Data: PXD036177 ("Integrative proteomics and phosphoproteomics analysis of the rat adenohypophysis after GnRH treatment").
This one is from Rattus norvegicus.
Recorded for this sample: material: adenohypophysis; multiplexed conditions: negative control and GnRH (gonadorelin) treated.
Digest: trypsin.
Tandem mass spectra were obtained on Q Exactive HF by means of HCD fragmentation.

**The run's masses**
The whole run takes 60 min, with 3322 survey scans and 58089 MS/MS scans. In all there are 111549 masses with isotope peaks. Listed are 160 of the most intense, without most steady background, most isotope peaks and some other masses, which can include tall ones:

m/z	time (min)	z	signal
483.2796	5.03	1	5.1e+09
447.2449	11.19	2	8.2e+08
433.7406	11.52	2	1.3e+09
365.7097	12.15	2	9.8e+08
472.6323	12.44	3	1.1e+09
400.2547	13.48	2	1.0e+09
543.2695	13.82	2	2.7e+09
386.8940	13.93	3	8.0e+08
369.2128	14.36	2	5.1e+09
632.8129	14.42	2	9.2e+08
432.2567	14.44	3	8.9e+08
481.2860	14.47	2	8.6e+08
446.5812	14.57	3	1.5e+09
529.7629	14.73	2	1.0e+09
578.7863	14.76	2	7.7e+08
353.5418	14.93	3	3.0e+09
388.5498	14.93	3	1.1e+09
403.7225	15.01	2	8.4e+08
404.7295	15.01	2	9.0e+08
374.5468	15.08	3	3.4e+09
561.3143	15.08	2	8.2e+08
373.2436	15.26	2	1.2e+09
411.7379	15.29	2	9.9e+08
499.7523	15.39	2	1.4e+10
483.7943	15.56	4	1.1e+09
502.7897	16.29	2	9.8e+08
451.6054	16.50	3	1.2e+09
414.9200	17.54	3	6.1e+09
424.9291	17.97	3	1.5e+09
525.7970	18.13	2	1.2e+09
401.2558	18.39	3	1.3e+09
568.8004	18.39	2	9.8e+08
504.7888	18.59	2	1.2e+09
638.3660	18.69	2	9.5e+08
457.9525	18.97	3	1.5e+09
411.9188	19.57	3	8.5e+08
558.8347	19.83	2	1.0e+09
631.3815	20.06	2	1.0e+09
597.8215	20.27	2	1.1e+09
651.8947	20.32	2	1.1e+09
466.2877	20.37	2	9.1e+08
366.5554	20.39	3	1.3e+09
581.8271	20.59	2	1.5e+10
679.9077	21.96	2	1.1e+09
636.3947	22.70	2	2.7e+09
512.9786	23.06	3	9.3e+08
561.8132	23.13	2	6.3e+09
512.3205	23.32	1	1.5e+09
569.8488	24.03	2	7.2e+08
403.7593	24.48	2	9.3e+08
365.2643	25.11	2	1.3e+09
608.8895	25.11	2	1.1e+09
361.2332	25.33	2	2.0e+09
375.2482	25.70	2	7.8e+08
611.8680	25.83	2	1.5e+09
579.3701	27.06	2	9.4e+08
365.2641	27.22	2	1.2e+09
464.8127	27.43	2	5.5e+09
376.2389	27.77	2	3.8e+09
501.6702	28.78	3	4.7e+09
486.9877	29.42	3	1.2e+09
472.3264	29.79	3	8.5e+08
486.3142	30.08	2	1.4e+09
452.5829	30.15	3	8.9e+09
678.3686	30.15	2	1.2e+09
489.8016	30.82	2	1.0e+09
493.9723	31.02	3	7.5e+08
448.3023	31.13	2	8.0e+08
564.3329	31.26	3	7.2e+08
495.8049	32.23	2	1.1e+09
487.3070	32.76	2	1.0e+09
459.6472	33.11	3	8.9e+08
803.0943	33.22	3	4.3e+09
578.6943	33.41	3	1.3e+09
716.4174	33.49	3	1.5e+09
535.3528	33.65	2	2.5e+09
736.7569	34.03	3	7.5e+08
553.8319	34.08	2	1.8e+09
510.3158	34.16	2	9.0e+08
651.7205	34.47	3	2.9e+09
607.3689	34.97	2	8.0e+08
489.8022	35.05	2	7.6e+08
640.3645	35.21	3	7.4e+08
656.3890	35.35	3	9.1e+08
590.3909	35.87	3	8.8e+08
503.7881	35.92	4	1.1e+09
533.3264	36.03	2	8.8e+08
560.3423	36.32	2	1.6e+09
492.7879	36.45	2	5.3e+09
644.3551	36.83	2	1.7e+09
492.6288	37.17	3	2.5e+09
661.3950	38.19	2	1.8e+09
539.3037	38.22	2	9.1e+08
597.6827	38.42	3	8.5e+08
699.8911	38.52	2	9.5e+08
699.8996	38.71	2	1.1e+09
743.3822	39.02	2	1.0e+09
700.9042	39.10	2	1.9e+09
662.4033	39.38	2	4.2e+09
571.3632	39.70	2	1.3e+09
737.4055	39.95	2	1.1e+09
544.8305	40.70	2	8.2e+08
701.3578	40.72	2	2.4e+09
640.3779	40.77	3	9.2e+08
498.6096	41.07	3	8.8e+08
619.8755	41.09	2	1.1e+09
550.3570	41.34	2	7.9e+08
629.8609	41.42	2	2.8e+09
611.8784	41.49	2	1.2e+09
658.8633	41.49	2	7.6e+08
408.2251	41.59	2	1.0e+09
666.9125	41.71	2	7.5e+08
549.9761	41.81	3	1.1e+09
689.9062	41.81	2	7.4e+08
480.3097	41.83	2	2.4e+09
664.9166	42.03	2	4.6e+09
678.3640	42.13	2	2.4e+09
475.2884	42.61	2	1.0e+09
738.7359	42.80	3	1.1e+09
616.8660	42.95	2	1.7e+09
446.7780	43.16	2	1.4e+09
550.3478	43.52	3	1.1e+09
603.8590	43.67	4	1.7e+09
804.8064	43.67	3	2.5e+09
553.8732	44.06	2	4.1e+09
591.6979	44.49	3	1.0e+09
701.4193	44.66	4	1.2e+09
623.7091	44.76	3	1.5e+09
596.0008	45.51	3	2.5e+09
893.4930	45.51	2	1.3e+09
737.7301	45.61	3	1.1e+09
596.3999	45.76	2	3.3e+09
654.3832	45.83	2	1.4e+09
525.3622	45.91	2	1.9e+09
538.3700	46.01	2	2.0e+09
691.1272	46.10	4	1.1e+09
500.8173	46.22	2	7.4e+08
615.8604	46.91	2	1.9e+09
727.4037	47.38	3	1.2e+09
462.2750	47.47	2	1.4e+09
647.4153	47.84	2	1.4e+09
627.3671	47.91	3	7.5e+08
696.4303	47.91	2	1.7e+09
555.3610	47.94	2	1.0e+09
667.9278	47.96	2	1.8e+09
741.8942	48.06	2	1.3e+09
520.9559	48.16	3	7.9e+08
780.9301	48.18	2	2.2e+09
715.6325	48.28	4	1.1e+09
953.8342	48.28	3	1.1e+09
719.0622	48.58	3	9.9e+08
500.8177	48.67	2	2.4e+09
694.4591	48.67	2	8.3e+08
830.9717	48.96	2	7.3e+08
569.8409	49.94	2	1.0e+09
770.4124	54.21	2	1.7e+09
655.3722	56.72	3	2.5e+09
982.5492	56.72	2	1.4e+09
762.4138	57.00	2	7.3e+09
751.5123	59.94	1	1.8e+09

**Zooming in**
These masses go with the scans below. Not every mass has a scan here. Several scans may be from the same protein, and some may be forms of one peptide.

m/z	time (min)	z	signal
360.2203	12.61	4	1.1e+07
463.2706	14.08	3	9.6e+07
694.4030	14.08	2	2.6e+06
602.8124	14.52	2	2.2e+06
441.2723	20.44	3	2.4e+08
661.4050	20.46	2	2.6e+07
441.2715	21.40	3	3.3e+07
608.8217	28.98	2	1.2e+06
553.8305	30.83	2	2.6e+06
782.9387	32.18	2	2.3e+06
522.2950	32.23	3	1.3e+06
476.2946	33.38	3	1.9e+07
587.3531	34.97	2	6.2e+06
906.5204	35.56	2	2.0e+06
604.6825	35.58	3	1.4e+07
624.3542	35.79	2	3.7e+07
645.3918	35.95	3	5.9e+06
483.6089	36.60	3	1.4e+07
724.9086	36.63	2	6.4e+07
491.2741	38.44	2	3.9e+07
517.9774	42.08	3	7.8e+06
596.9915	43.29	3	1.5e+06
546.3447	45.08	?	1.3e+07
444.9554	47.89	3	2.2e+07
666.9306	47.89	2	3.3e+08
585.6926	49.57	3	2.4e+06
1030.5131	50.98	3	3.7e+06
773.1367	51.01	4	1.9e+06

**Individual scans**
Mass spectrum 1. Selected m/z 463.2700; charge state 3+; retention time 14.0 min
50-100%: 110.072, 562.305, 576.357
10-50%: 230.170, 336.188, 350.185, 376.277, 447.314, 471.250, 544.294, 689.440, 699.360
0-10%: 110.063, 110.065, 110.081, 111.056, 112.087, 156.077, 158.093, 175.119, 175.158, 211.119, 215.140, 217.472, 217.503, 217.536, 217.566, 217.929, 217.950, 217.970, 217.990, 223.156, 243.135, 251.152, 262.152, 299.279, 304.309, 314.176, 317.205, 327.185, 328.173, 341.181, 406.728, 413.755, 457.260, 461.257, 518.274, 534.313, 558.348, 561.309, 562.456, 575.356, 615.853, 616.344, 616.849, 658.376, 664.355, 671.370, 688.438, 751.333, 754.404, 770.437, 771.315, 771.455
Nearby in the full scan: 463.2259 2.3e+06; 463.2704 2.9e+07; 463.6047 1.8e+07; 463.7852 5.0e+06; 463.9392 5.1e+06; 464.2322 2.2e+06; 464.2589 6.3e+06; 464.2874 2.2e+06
Interpreted peaks:
376.277  y1 +K(+229.16)
447.314  y2 +A
576.357  y3 +E
689.440  y4 +L
413.755  y5++ +H
317.205  b1 +(+229.16)-S
461.257  b3 +SG
562.305  b4 +T
699.360  b5 +H
350.185  b5++
406.728  b6++ +L
471.250  b7++ +E
558.348  y3-H2O
544.294  b4-H2O
341.181  b5-H2O++
534.313  a4
671.370  a5
215.140  internal-LE-CO
223.156  internal-HL-CO
243.135  internal-LE
251.152  internal-HL
110.072  imm H
230.170  cleaved tag
Top candidate: (+229.16)-SSGTHLEAK(+229.16)
Confidence: 0.99
Runners-up: -
Source protein: Voltage-gated monoatomic cation channel TMEM109 (Tmem109, Q6AYQ4)

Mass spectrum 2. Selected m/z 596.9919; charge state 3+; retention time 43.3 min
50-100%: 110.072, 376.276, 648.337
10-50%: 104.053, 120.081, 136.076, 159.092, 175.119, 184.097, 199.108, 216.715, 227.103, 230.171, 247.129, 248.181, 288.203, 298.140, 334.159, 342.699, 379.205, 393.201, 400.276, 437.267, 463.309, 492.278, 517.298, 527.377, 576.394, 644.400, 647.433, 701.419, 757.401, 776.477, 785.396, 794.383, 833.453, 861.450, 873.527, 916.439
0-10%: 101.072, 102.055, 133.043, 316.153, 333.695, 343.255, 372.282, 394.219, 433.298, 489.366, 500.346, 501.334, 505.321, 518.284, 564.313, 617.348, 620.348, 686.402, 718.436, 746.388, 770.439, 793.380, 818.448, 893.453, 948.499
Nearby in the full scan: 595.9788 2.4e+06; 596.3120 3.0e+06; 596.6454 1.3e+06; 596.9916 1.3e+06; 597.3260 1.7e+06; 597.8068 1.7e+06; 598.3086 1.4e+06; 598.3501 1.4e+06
Interpreted peaks:
376.276  y1 +K(+229.16)
463.309  y2 +S
576.394  y3 +L
647.433  y4 +A
776.477  y5 +E
873.527  y6 +P
437.267  y6++
517.298  b2 +(+229.16)-TW
648.337  b3 +M
785.396  b4 +H
393.201  b4++
916.439  b5 +M
620.348  a3
757.401  a4
199.108  internal-PE-CO
227.103  internal-PE
298.140  internal-PEA
102.055  imm E
104.053  imm M
110.072  imm H
159.092  imm W
230.171  cleaved tag
Top candidate: (+229.16)-TWMHMPEALSK(+229.16)
Confidence: 0.99
Runners-up: -
Source protein: PTB domain-containing engulfment adapter protein 1 (Gulp1, Q5PQS4)

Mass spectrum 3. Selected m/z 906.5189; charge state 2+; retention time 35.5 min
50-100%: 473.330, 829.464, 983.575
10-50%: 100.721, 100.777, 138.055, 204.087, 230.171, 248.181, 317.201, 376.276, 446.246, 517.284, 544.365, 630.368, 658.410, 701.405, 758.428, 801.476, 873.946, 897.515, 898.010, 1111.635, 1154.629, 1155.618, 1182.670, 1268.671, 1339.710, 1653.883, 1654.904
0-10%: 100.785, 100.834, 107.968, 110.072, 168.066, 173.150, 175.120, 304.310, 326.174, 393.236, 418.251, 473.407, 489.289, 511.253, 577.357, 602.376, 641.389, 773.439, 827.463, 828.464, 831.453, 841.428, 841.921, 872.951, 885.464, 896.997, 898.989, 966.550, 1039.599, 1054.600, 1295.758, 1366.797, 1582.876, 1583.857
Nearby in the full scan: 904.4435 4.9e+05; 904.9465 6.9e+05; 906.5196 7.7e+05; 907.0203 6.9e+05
Interpreted peaks:
376.276  y1 +K(+229.16)
473.330  y2 +P
544.365  y3 +A
658.410  y4 +N
773.439  y5 +D
983.575  y7 +PL
1111.635  y9 +GA
1182.670  y10 +A
1295.758  y11 +L
1366.797  y12 +A
317.201  b1 +(+229.16)-S
446.246  b2 +E
517.284  b3 +A
630.368  b4 +L
701.405  b5 +A
758.428  b6 +G
829.464  b7 +A
1039.599  b9 +PL
1154.629  b10 +D
1268.671  b11 +N
1339.710  b12 +A
641.389  y4-NH3
966.550  y7-NH3
418.251  a2
489.289  a3
602.376  a4
897.515  p-H2O++
898.010  p-NH3++
326.174  internal-PLD
511.253  internal-PLDNA
230.171  cleaved tag
Top candidate: (+229.16)-SEALAGAPLDNAPK(+229.16)
Confidence: 0.99
Runners-up: -
Source protein: Large ribosomal subunit protein bL12m (Mrpl12, D3ZXF9)

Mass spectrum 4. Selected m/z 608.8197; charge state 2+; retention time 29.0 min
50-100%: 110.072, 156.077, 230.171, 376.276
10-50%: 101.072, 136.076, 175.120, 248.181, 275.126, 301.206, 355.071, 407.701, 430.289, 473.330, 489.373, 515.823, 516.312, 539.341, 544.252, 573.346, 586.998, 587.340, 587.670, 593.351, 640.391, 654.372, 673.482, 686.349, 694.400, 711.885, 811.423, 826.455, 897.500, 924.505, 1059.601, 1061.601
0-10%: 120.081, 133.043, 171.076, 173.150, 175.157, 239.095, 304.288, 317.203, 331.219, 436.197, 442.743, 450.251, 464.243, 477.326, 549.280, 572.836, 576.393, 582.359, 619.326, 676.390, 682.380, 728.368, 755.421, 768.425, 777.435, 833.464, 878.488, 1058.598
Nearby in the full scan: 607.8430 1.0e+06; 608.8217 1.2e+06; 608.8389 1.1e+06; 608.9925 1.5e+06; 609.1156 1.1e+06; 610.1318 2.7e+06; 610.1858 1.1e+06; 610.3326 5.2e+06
Interpreted peaks:
156.077  y1 +H
301.206  b1 +(+229.16)-A
682.380  b4 +FYA
811.423  b5 +E
924.505  b6 +L
275.126  y2-H2O
110.072  imm H
120.081  imm F
136.076  imm Y
230.171  cleaved tag
Top candidate: (+229.16)-AFYAELHH
Confidence: 0.98
Runners-up: -
Source protein: Proteasome activator complex subunit 2 (Psme2, Q63798)

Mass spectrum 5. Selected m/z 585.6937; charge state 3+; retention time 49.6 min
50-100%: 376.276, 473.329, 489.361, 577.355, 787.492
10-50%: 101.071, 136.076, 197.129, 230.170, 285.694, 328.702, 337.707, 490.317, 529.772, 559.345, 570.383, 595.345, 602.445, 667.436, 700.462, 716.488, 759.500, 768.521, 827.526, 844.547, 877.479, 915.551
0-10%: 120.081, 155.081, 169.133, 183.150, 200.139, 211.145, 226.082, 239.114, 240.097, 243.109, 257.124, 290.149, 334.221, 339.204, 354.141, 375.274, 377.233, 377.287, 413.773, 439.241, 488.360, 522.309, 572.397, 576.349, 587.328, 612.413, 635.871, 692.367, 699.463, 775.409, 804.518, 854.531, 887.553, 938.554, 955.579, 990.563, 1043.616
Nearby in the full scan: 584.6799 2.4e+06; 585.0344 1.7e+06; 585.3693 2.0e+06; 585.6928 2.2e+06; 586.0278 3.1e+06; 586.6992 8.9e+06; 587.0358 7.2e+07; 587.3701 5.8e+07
Interpreted peaks:
376.276  y1 +K(+229.16)
473.329  y2 +P
570.383  y3 +P
285.694  y3++
667.436  y4 +P
334.221  y4++
490.317  b2 +(+229.16)-LF
700.462  b4 +PL
854.531  b6 +PG
120.081  imm F
136.076  imm Y
230.170  cleaved tag
Top candidate: (+229.16)-LFPLPGYAPPPK(+229.16)
Confidence: 0.99
Runners-up: -
Source protein: E3 SUMO-protein ligase PIAS2 (Pias2, Q6AZ28)

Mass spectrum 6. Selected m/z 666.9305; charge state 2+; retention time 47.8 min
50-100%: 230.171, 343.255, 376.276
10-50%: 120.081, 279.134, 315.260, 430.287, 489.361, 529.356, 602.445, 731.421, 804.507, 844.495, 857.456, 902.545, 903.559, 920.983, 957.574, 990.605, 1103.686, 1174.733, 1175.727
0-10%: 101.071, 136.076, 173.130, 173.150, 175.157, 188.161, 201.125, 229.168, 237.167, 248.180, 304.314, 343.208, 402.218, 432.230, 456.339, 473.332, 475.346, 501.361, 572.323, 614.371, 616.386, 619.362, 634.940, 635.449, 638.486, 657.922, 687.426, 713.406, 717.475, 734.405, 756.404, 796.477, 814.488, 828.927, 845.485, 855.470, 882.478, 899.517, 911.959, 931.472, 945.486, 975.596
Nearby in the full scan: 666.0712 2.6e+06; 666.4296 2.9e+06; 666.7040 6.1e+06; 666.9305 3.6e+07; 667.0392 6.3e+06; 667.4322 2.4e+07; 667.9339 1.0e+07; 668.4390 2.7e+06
Interpreted peaks:
376.276  y1 +K(+229.16)
489.361  y2 +L
602.445  y3 +L
717.475  y4 +D
804.507  y5 +S
990.605  y7 +SV
343.255  b1 +(+229.16)-I
430.287  b2 +S
529.356  b3 +V
616.386  b4 +S
731.421  b5 +D
844.495  b6 +L
957.574  b7 +L
713.406  b5-H2O
315.260  a1
501.361  a3
657.922  p-H2O++
230.171  cleaved tag
Top candidate: (+229.16)-ISVSDLLK(+229.16)
Confidence: 0.99
Runners-up: -
Source protein: Isoform 2 of Leukocyte surface antigen CD47 (Cd47, P97829-2) (or a close relative)

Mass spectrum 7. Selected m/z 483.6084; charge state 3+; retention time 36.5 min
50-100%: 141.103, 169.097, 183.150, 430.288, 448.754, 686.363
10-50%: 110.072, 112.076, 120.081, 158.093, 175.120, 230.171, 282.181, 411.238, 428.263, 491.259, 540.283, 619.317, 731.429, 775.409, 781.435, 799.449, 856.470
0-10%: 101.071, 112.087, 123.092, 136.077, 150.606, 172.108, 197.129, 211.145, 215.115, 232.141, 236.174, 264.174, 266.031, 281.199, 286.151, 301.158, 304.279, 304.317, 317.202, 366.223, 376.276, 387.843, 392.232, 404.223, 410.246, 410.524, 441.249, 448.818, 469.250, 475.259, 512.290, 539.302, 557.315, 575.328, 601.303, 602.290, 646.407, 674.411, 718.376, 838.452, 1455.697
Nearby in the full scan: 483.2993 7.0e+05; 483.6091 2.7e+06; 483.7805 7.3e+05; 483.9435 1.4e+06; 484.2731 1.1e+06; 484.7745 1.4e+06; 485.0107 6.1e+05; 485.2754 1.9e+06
Interpreted peaks:
175.120  y1 +R
404.223  y3 +TQ
491.259  y4 +S
619.317  y5 +Q
775.409  y7 +GV
317.202  b1 +(+229.16)-S
430.288  b2 +L
674.411  b4 +PF
731.429  b5 +G
158.093  y1-NH3
286.151  y2-NH3
601.303  y5-H2O
602.290  y5-NH3
301.158  y5-H2O++
101.071  imm Q
112.087  imm R-NH3
120.081  imm F
230.171  cleaved tag
Top candidate: (+229.16)-SLPFGVQSTQR
Confidence: 0.99
Runners-up: -
Source protein: Dipeptidyl peptidase 2 (Dpp7, Q9EPB1)

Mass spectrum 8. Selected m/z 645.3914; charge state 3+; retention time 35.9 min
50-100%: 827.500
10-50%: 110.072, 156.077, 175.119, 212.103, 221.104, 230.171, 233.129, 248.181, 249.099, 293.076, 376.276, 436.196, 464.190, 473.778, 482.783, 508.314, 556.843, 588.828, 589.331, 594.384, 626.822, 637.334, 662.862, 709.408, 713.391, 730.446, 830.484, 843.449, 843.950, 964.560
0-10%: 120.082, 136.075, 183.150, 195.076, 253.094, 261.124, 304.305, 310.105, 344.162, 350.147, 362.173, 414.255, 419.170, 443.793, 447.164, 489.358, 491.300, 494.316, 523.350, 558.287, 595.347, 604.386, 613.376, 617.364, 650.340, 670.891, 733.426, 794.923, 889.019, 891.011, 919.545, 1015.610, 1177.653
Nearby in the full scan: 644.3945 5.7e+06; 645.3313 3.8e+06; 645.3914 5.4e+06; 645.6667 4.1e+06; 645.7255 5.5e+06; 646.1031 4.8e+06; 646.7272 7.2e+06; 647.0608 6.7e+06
Interpreted peaks:
376.276  y1 +K(+229.16)
523.350  y2 +F
594.384  y3 +A
709.408  y4 +N(+0.98)
919.545  y6 +PL
1177.653  y8 +EE
443.793  b4++
1015.610  b5 +E
508.314  b5++
556.843  b6++ +P
613.376  b7++ +L
670.891  b8++ +N(+0.98)
604.386  b7-H2O++
120.082  imm F
230.171  cleaved tag
Top candidate: (+229.16)-K(+229.16)AVEEPLN(+0.98)AFK(+229.16)
Confidence: 0.99
Runners-up: -
Source protein: Isoform 2 of Leukocyte surface antigen CD47 (Cd47, P97829-2) (or a close relative)

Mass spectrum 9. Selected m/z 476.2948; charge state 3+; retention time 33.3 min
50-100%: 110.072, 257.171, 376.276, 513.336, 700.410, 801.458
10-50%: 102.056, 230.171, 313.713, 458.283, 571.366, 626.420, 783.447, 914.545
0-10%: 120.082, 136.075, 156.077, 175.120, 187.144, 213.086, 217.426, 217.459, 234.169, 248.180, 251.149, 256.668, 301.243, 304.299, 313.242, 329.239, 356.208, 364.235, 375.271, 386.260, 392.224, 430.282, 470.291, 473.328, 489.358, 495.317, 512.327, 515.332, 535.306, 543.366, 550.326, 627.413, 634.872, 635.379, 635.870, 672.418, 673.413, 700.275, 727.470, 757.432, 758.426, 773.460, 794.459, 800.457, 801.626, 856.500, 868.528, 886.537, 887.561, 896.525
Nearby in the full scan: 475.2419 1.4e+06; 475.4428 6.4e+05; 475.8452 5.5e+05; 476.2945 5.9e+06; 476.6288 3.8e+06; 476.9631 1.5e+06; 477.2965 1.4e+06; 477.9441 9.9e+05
Interpreted peaks:
376.276  y1 +K(+229.16)
513.336  y2 +H
257.171  y2++
626.420  y3 +L
313.713  y3++
727.470  y4 +T
364.235  y4++
329.239  b1 +(+229.16)-V
458.283  b2 +E
571.366  b3 +L
700.410  b4 +E
801.458  b5 +T
914.545  b6 +L
783.447  b5-H2O
896.525  b6-H2O
301.243  a1
430.282  a2
543.366  a3
672.418  a4
773.460  a5
470.291  p-H2O+++
251.149  internal-LH
102.056  imm E
110.072  imm H
230.171  cleaved tag
Top candidate: (+229.16)-VELETLHK(+229.16)
Confidence: 0.99
Runners-up: -
Source protein: DnaJ homolog subfamily C member 1 (Dnajc1, F1LVX1)

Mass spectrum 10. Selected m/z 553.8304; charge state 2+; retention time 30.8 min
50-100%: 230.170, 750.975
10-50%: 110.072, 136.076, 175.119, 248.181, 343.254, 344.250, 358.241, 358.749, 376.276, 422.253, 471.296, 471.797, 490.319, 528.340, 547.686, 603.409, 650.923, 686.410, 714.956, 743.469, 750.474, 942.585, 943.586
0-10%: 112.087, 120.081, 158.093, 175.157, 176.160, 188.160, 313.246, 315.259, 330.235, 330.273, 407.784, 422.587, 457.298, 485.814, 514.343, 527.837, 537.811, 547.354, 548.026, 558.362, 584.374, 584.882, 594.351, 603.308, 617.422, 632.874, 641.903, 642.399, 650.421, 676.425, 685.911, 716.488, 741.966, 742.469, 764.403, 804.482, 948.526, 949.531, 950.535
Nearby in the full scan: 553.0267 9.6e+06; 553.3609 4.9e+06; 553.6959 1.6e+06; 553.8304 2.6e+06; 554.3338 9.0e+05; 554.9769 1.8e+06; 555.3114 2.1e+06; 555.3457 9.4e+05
Interpreted peaks:
175.119  y1 +R
764.403  y7
343.254  b1 +(+229.16)-L
676.425  b4 +YGL
804.482  b5 +Q
158.093  y1-NH3
315.259  a1
112.087  imm R-NH3
136.076  imm Y
230.170  cleaved tag
Top candidate: (+229.16)-LYGLQAGR
Confidence: 0.80
Runners-up: -
Source protein: Actin nucleation-promoting factor WAS (Was, M0RBE8), if the peptide is right

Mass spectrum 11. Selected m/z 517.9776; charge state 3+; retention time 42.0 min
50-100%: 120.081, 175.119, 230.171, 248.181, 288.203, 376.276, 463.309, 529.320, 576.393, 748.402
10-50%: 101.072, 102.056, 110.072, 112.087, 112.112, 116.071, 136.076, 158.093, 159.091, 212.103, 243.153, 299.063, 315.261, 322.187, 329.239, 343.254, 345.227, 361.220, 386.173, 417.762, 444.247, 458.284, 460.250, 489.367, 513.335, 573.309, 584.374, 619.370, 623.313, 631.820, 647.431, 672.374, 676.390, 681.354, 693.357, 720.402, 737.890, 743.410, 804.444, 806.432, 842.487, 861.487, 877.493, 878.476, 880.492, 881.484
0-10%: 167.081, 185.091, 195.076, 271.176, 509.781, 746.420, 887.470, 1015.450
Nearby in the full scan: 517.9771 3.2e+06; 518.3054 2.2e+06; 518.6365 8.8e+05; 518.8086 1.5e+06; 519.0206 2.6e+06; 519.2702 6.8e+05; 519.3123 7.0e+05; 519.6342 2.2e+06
Interpreted peaks:
376.276  y1 +K(+229.16)
463.309  y2 +S
576.393  y3 +I
647.431  y4 +A
329.239  b1 +(+229.16)-V
458.284  b2 +E
529.320  b3 +A
676.390  b4 +F
804.444  b5 +Q
101.072  imm Q
102.056  imm E
120.081  imm F
230.171  cleaved tag
Top candidate: (+229.16)-VEAFQTAISK(+229.16)
Confidence: 0.99
Runners-up: -
Source protein: Proteasome activator complex subunit 2 (Psme2, Q63798)

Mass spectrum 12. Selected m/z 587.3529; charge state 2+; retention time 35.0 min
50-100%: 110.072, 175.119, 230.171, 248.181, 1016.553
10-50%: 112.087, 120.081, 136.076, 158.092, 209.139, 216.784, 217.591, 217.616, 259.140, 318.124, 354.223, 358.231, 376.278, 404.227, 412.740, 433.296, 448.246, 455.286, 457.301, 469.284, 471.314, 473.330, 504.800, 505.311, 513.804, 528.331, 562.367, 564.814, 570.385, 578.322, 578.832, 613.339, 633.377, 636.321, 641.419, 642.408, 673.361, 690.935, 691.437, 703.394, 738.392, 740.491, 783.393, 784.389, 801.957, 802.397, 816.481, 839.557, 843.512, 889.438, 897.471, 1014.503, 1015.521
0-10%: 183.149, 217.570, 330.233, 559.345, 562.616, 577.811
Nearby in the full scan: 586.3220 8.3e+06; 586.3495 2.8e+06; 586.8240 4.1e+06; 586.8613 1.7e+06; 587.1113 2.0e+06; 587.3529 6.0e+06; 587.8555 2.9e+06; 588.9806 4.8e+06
Interpreted peaks:
175.119  y1 +R
703.394  y6
816.481  y7 +L
358.231  b1 +(+229.16)-Q
471.314  b2 +L
528.331  b3 +G
641.419  b4 +L
740.491  b5 +V
839.557  b6 +V
158.092  y1-NH3
318.124  y2-NH3
330.233  a1
578.832  p-NH3++
112.087  imm R-NH3
230.171  cleaved tag
Top candidate: (+229.16)-QLGLVVC(+57.02)R
Confidence: 0.99
Runners-up: -
Source protein: U6 snRNA-associated Sm-like protein LSm7 (Lsm7, A0A8I5ZMR4)

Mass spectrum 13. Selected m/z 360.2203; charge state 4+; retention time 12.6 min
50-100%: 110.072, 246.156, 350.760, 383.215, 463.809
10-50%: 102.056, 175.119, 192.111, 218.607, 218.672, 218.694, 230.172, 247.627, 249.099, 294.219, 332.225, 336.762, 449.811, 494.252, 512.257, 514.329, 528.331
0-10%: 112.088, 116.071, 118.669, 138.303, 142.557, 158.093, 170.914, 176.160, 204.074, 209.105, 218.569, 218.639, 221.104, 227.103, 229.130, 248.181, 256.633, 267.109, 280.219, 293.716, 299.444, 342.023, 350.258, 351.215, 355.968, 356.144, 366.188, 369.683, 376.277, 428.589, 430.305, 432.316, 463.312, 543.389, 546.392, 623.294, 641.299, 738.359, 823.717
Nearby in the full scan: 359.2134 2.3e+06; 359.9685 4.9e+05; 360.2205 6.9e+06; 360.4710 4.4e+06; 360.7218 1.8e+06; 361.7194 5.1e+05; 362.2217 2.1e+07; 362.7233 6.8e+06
Interpreted peaks:
175.119  y1 +R
246.156  y2 +A
383.215  y3 +H
192.111  y3++
512.257  y4 +E
256.633  y4++
641.299  y5 +E
738.359  y6 +P
369.683  y6++
294.219  b1++ +(+229.16)-K(+229.16)
350.760  b2++ +L
463.809  b4++ +PE
528.331  b5++ +E
158.093  y1-NH3
229.130  y2-NH3
366.188  y3-NH3
494.252  y4-H2O
247.627  y4-H2O++
623.294  y5-H2O
355.968  p-NH3++++
209.105  internal-HA
227.103  internal-PE
249.099  internal-EH-H2O
267.109  internal-EH
356.144  internal-PEE
102.056  imm E
110.072  imm H
112.088  imm R-NH3
230.172  cleaved tag
Top candidate: (+229.16)-K(+229.16)LPEEHAR
Confidence: 0.99
Runners-up: -
Source protein: Protein kinase C iota type (Prkci, F1M7Y5) (or a close relative)

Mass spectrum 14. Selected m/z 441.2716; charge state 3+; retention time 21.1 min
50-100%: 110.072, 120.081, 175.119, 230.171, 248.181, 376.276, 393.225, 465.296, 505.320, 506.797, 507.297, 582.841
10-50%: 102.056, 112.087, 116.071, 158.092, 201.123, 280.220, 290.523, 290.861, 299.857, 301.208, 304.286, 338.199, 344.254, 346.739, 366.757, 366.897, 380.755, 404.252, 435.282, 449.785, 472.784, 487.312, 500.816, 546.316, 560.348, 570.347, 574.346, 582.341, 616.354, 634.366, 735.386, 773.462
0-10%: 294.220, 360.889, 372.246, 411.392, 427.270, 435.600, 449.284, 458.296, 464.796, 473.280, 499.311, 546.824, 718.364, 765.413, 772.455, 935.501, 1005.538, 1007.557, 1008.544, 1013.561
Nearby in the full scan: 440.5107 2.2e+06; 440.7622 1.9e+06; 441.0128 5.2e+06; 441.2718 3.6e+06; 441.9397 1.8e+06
Interpreted peaks:
175.119  y1 +R
393.225  y3 +AF
735.386  y6 +QVD
294.220  b1++ +(+229.16)-K(+229.16)
465.296  b4++ +QVD
500.816  b5++ +A
574.346  b6++ +F
158.092  y1-NH3
718.364  y6-NH3
435.600  p-NH3+++
112.087  imm R-NH3
120.081  imm F
230.171  cleaved tag
Top candidate: (+229.16)-K(+229.16)QVDAFR
Confidence: 0.80
Runners-up: -
Source protein: Proteasome activator complex subunit 2 (Psme2, Q63798), if the peptide is right

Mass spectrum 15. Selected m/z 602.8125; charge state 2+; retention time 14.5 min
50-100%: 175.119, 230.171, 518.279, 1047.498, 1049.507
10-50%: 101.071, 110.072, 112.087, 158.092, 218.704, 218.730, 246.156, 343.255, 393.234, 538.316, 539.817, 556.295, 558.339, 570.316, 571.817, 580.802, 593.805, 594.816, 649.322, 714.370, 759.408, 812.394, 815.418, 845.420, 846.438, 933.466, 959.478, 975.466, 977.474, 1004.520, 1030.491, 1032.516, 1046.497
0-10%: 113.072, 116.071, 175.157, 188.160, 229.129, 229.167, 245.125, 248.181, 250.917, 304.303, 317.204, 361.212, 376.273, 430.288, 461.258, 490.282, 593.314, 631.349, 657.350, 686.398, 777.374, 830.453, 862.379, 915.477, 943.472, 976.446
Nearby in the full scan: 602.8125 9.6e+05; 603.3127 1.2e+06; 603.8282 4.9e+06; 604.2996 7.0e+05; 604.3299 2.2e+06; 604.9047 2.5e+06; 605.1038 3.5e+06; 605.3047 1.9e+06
Interpreted peaks:
175.119  y1 +R
649.322  y6
812.394  y7 +Y
393.234  b1 +(+229.16)-Y
556.295  b2 +Y
657.350  b3 +T
714.370  b4 +G
815.418  b5 +T
943.472  b6 +Q
1030.491  b7 +S
158.092  y1-NH3
245.125  y2-NH3
915.477  a6
593.805  p-H2O++
101.071  imm Q
112.087  imm R-NH3
230.171  cleaved tag
Top candidate: (+229.16)-YYTGTQSR
Confidence: 0.99
Runners-up: -
Source protein: Isoform 2 of Adhesion G protein-coupled receptor L1 (Adgrl1, O88917-2) (or a close relative)

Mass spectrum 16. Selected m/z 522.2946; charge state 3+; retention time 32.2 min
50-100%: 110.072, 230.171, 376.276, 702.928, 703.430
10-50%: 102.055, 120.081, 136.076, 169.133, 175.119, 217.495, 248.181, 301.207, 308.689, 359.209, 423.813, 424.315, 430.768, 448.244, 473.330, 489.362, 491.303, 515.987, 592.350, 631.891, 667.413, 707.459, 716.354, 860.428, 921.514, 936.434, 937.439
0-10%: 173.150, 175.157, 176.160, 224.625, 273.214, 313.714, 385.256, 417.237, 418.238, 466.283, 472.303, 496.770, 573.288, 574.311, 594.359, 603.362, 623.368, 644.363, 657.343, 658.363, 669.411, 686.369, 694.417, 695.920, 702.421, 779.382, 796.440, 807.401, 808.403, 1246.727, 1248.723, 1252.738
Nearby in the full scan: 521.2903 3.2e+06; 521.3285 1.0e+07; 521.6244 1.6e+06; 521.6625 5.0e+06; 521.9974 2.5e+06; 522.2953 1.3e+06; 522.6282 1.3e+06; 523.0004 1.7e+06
Interpreted peaks:
376.276  y1 +K(+229.16)
491.303  y2 +D
592.350  y3 +T
921.514  y6 +SEL
301.207  b1 +(+229.16)-A
448.244  b2 +M(+15.99)
644.363  b4 +PV
796.440  b6-CH4SO
273.214  a1
102.055  imm E
230.171  cleaved tag
Top candidate: (+229.16)-AM(+15.99)PVSELTDK(+229.16)
Confidence: 0.99
Runners-up: -
Source protein: ADP-ribosylation factor 5 (Arf5, P84083)

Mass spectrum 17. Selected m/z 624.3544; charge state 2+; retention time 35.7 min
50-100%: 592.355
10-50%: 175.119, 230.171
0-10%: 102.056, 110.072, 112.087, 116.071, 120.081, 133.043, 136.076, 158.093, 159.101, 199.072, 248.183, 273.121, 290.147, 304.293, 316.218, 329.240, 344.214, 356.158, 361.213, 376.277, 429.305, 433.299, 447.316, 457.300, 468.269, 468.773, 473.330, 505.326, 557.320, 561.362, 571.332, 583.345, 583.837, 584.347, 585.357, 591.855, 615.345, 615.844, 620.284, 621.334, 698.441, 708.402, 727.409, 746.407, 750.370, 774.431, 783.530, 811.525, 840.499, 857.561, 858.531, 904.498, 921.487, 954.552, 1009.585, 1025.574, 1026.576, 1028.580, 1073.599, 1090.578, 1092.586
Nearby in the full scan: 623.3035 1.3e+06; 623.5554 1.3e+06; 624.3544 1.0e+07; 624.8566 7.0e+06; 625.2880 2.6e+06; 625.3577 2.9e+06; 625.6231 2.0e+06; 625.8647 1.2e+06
Interpreted peaks:
175.119  y1 +R
290.147  y2 +D
904.498  y7
344.214  b1 +(+229.16)-N
457.300  b2 +L
585.357  b3 +Q
698.441  b4 +L
811.525  b5 +L
1073.599  b7 +M(+15.99)D
158.093  y1-NH3
273.121  y2-NH3
727.409  y6-CH4SO
840.499  y7-CH4SO
1009.585  b7-CH4SO
316.218  a1
429.305  a2
783.530  a5
592.355  p-CH4SO++
615.345  p-H2O++
615.844  p-NH3++
112.087  imm R-NH3
230.171  cleaved tag
Top candidate: (+229.16)-NLQLLM(+15.99)DR
Confidence: 0.99
Runners-up: -
Source protein: Eukaryotic translation initiation factor 3 subunit H (Eif3h, Q6P9U8)

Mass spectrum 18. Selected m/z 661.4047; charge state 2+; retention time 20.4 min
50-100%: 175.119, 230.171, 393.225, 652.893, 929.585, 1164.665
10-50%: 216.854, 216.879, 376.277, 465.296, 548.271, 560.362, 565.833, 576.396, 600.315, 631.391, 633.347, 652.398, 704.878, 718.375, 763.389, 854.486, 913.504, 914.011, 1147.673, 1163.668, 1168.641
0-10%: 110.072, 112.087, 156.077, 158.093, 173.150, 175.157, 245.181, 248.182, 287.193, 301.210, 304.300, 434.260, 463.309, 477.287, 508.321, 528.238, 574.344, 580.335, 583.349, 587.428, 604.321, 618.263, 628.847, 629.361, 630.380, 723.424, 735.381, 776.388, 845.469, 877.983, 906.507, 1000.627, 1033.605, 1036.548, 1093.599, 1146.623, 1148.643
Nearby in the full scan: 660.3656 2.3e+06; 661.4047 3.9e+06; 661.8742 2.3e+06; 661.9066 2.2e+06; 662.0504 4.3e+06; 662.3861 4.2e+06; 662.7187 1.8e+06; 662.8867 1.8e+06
Interpreted peaks:
175.119  y1 +R
393.225  y3 +AF
735.381  y6 +QVD
587.428  b1 +(+229.16)-K(+229.16)
929.585  b4 +QVD
465.296  b4++
1000.627  b5 +A
574.344  b6++ +F
158.093  y1-NH3
565.833  b6-NH3++
652.398  p-H2O++
652.893  p-NH3++
112.087  imm R-NH3
230.171  cleaved tag
Top candidate: (+229.16)-K(+229.16)QVDAFR
Confidence: 0.85
Runners-up: -
Source protein: Proteasome activator complex subunit 2 (Psme2, Q63798)

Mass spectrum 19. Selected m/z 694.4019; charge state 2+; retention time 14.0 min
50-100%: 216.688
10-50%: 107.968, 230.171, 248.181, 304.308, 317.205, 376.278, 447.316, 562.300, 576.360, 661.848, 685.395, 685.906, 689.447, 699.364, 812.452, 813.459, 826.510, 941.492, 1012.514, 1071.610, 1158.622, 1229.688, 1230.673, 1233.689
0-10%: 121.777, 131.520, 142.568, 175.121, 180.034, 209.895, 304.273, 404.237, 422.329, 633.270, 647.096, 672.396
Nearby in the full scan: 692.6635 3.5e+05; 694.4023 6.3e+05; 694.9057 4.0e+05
Same neutral mass as scan 1, in a different charge state and at about the same time. The peaks in common include scan 1's b1, b4, b5, y1, y2, y3 and y4.
Interpreted peaks:
376.278  y1 +K(+229.16)
447.316  y2 +A
576.360  y3 +E
689.447  y4 +L
826.510  y5 +H
1071.610  y8 +SGT
317.205  b1 +(+229.16)-S
404.237  b2 +S
562.300  b4 +GT
699.364  b5 +H
812.452  b6 +L
941.492  b7 +E
1012.514  b8 +A
685.395  p-H2O++
685.906  p-NH3++
230.171  cleaved tag
Top candidate: (+229.16)-SSGTHLEAK(+229.16)
Confidence: 0.99
Runners-up: -
Source protein: Voltage-gated monoatomic cation channel TMEM109 (Tmem109, Q6AYQ4)

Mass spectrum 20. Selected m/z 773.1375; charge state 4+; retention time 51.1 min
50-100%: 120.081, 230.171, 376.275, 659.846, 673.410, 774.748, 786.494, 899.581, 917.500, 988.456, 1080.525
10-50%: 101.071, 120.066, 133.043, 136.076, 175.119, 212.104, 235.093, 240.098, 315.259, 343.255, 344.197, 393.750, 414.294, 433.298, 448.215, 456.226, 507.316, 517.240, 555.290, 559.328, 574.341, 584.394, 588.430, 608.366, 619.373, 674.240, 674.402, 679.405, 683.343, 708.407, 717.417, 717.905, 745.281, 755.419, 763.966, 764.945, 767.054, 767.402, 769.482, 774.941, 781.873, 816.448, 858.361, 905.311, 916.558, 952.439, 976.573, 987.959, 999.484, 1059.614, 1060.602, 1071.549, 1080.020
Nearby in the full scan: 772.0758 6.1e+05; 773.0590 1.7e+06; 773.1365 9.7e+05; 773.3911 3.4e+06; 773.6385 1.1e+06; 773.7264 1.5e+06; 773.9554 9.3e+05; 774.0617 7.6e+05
Interpreted peaks:
120.066  y1 +T
235.093  y2 +D
574.341  b4
673.410  b5 +V
786.494  b6 +L
899.581  b7 +I
1059.614  b8 +C(+57.02)
344.197  internal-PFV
456.226  internal-PNPF
555.290  internal-PNPFV
101.071  imm Q
120.081  imm F
133.043  imm C(cam)
230.171  cleaved tag
Top candidate: (+229.16)-GTSVVLIC(+57.02)PQDGM(+15.99)EAIPNPFVQQQDT
Confidence: 0.90
Runners-up: -
Source protein: U6 snRNA-associated Sm-like protein LSm7 (Lsm7, A0A8I5ZMR4)

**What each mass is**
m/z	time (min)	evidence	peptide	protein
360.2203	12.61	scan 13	(+229.16)-K(+229.16)LPEEHAR	Prkci (or a close relative)
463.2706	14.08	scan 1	(+229.16)-SSGTHLEAK(+229.16)	Tmem109
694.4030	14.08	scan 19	(+229.16)-SSGTHLEAK(+229.16)	Tmem109
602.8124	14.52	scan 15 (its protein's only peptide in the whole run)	(+229.16)-YYTGTQSR	Adgrl1 (or a close relative) (rests on one peptide)
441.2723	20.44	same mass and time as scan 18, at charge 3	(+229.16)-K(+229.16)QVDAFR	Psme2
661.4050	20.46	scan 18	(+229.16)-K(+229.16)QVDAFR	Psme2
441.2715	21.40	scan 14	(+229.16)-K(+229.16)QVDAFR (uncertain)	Psme2, if the peptide is right
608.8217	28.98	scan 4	(+229.16)-AFYAELHH	Psme2
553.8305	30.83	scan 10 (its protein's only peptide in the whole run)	(+229.16)-LYGLQAGR (uncertain)	Was, if the peptide is right (rests on one peptide)
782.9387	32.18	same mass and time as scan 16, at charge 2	(+229.16)-AM(+15.99)PVSELTDK(+229.16)	Arf5
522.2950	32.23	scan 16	(+229.16)-AM(+15.99)PVSELTDK(+229.16)	Arf5
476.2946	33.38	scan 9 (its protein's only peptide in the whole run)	(+229.16)-VELETLHK(+229.16)	Dnajc1 (rests on one peptide)
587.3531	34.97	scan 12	(+229.16)-QLGLVVC(+57.02)R	Lsm7
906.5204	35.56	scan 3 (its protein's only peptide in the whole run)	(+229.16)-SEALAGAPLDNAPK(+229.16)	Mrpl12 (rests on one peptide)
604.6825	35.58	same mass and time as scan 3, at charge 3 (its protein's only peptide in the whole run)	(+229.16)-SEALAGAPLDNAPK(+229.16)	Mrpl12 (rests on one peptide)
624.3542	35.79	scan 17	(+229.16)-NLQLLM(+15.99)DR	Eif3h
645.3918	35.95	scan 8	(+229.16)-K(+229.16)AVEEPLN(+0.98)AFK(+229.16)	Cd47 (or a close relative)
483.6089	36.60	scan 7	(+229.16)-SLPFGVQSTQR	Dpp7
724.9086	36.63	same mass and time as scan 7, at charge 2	(+229.16)-SLPFGVQSTQR	Dpp7
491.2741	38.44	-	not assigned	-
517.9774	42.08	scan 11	(+229.16)-VEAFQTAISK(+229.16)	Psme2
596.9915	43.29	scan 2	(+229.16)-TWMHMPEALSK(+229.16)	Gulp1
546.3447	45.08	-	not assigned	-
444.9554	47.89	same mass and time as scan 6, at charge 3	(+229.16)-ISVSDLLK(+229.16)	Cd47 (or a close relative)
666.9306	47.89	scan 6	(+229.16)-ISVSDLLK(+229.16)	Cd47 (or a close relative)
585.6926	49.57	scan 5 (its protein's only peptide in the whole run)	(+229.16)-LFPLPGYAPPPK(+229.16)	Pias2 (rests on one peptide)
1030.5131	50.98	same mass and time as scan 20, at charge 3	(+229.16)-GTSVVLIC(+57.02)PQDGM(+15.99)EAIPNPFVQQQDT	Lsm7
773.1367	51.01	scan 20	(+229.16)-GTSVVLIC(+57.02)PQDGM(+15.99)EAIPNPFVQQQDT	Lsm7

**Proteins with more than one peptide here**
- Scans 4, 11 and 18: 3 peptides of Proteasome activator complex subunit 2 (Psme2, Q63798). These scans cover residues 15-21, 156-165 and 210-217 of its 238 residues. Scan 14 may belong here too.
- Scans 6 and 8: 2 peptides of Isoform 2 of Leukocyte surface antigen CD47 (Cd47, P97829-2). These scans cover residues 83-90 and 299-309 of its 318 residues. Each could also come from a close relative.
- Scans 12 and 20: 2 peptides of U6 snRNA-associated Sm-like protein LSm7 (Lsm7, A0A8I5ZMR4). These scans cover residues 108-141 of its 141 residues.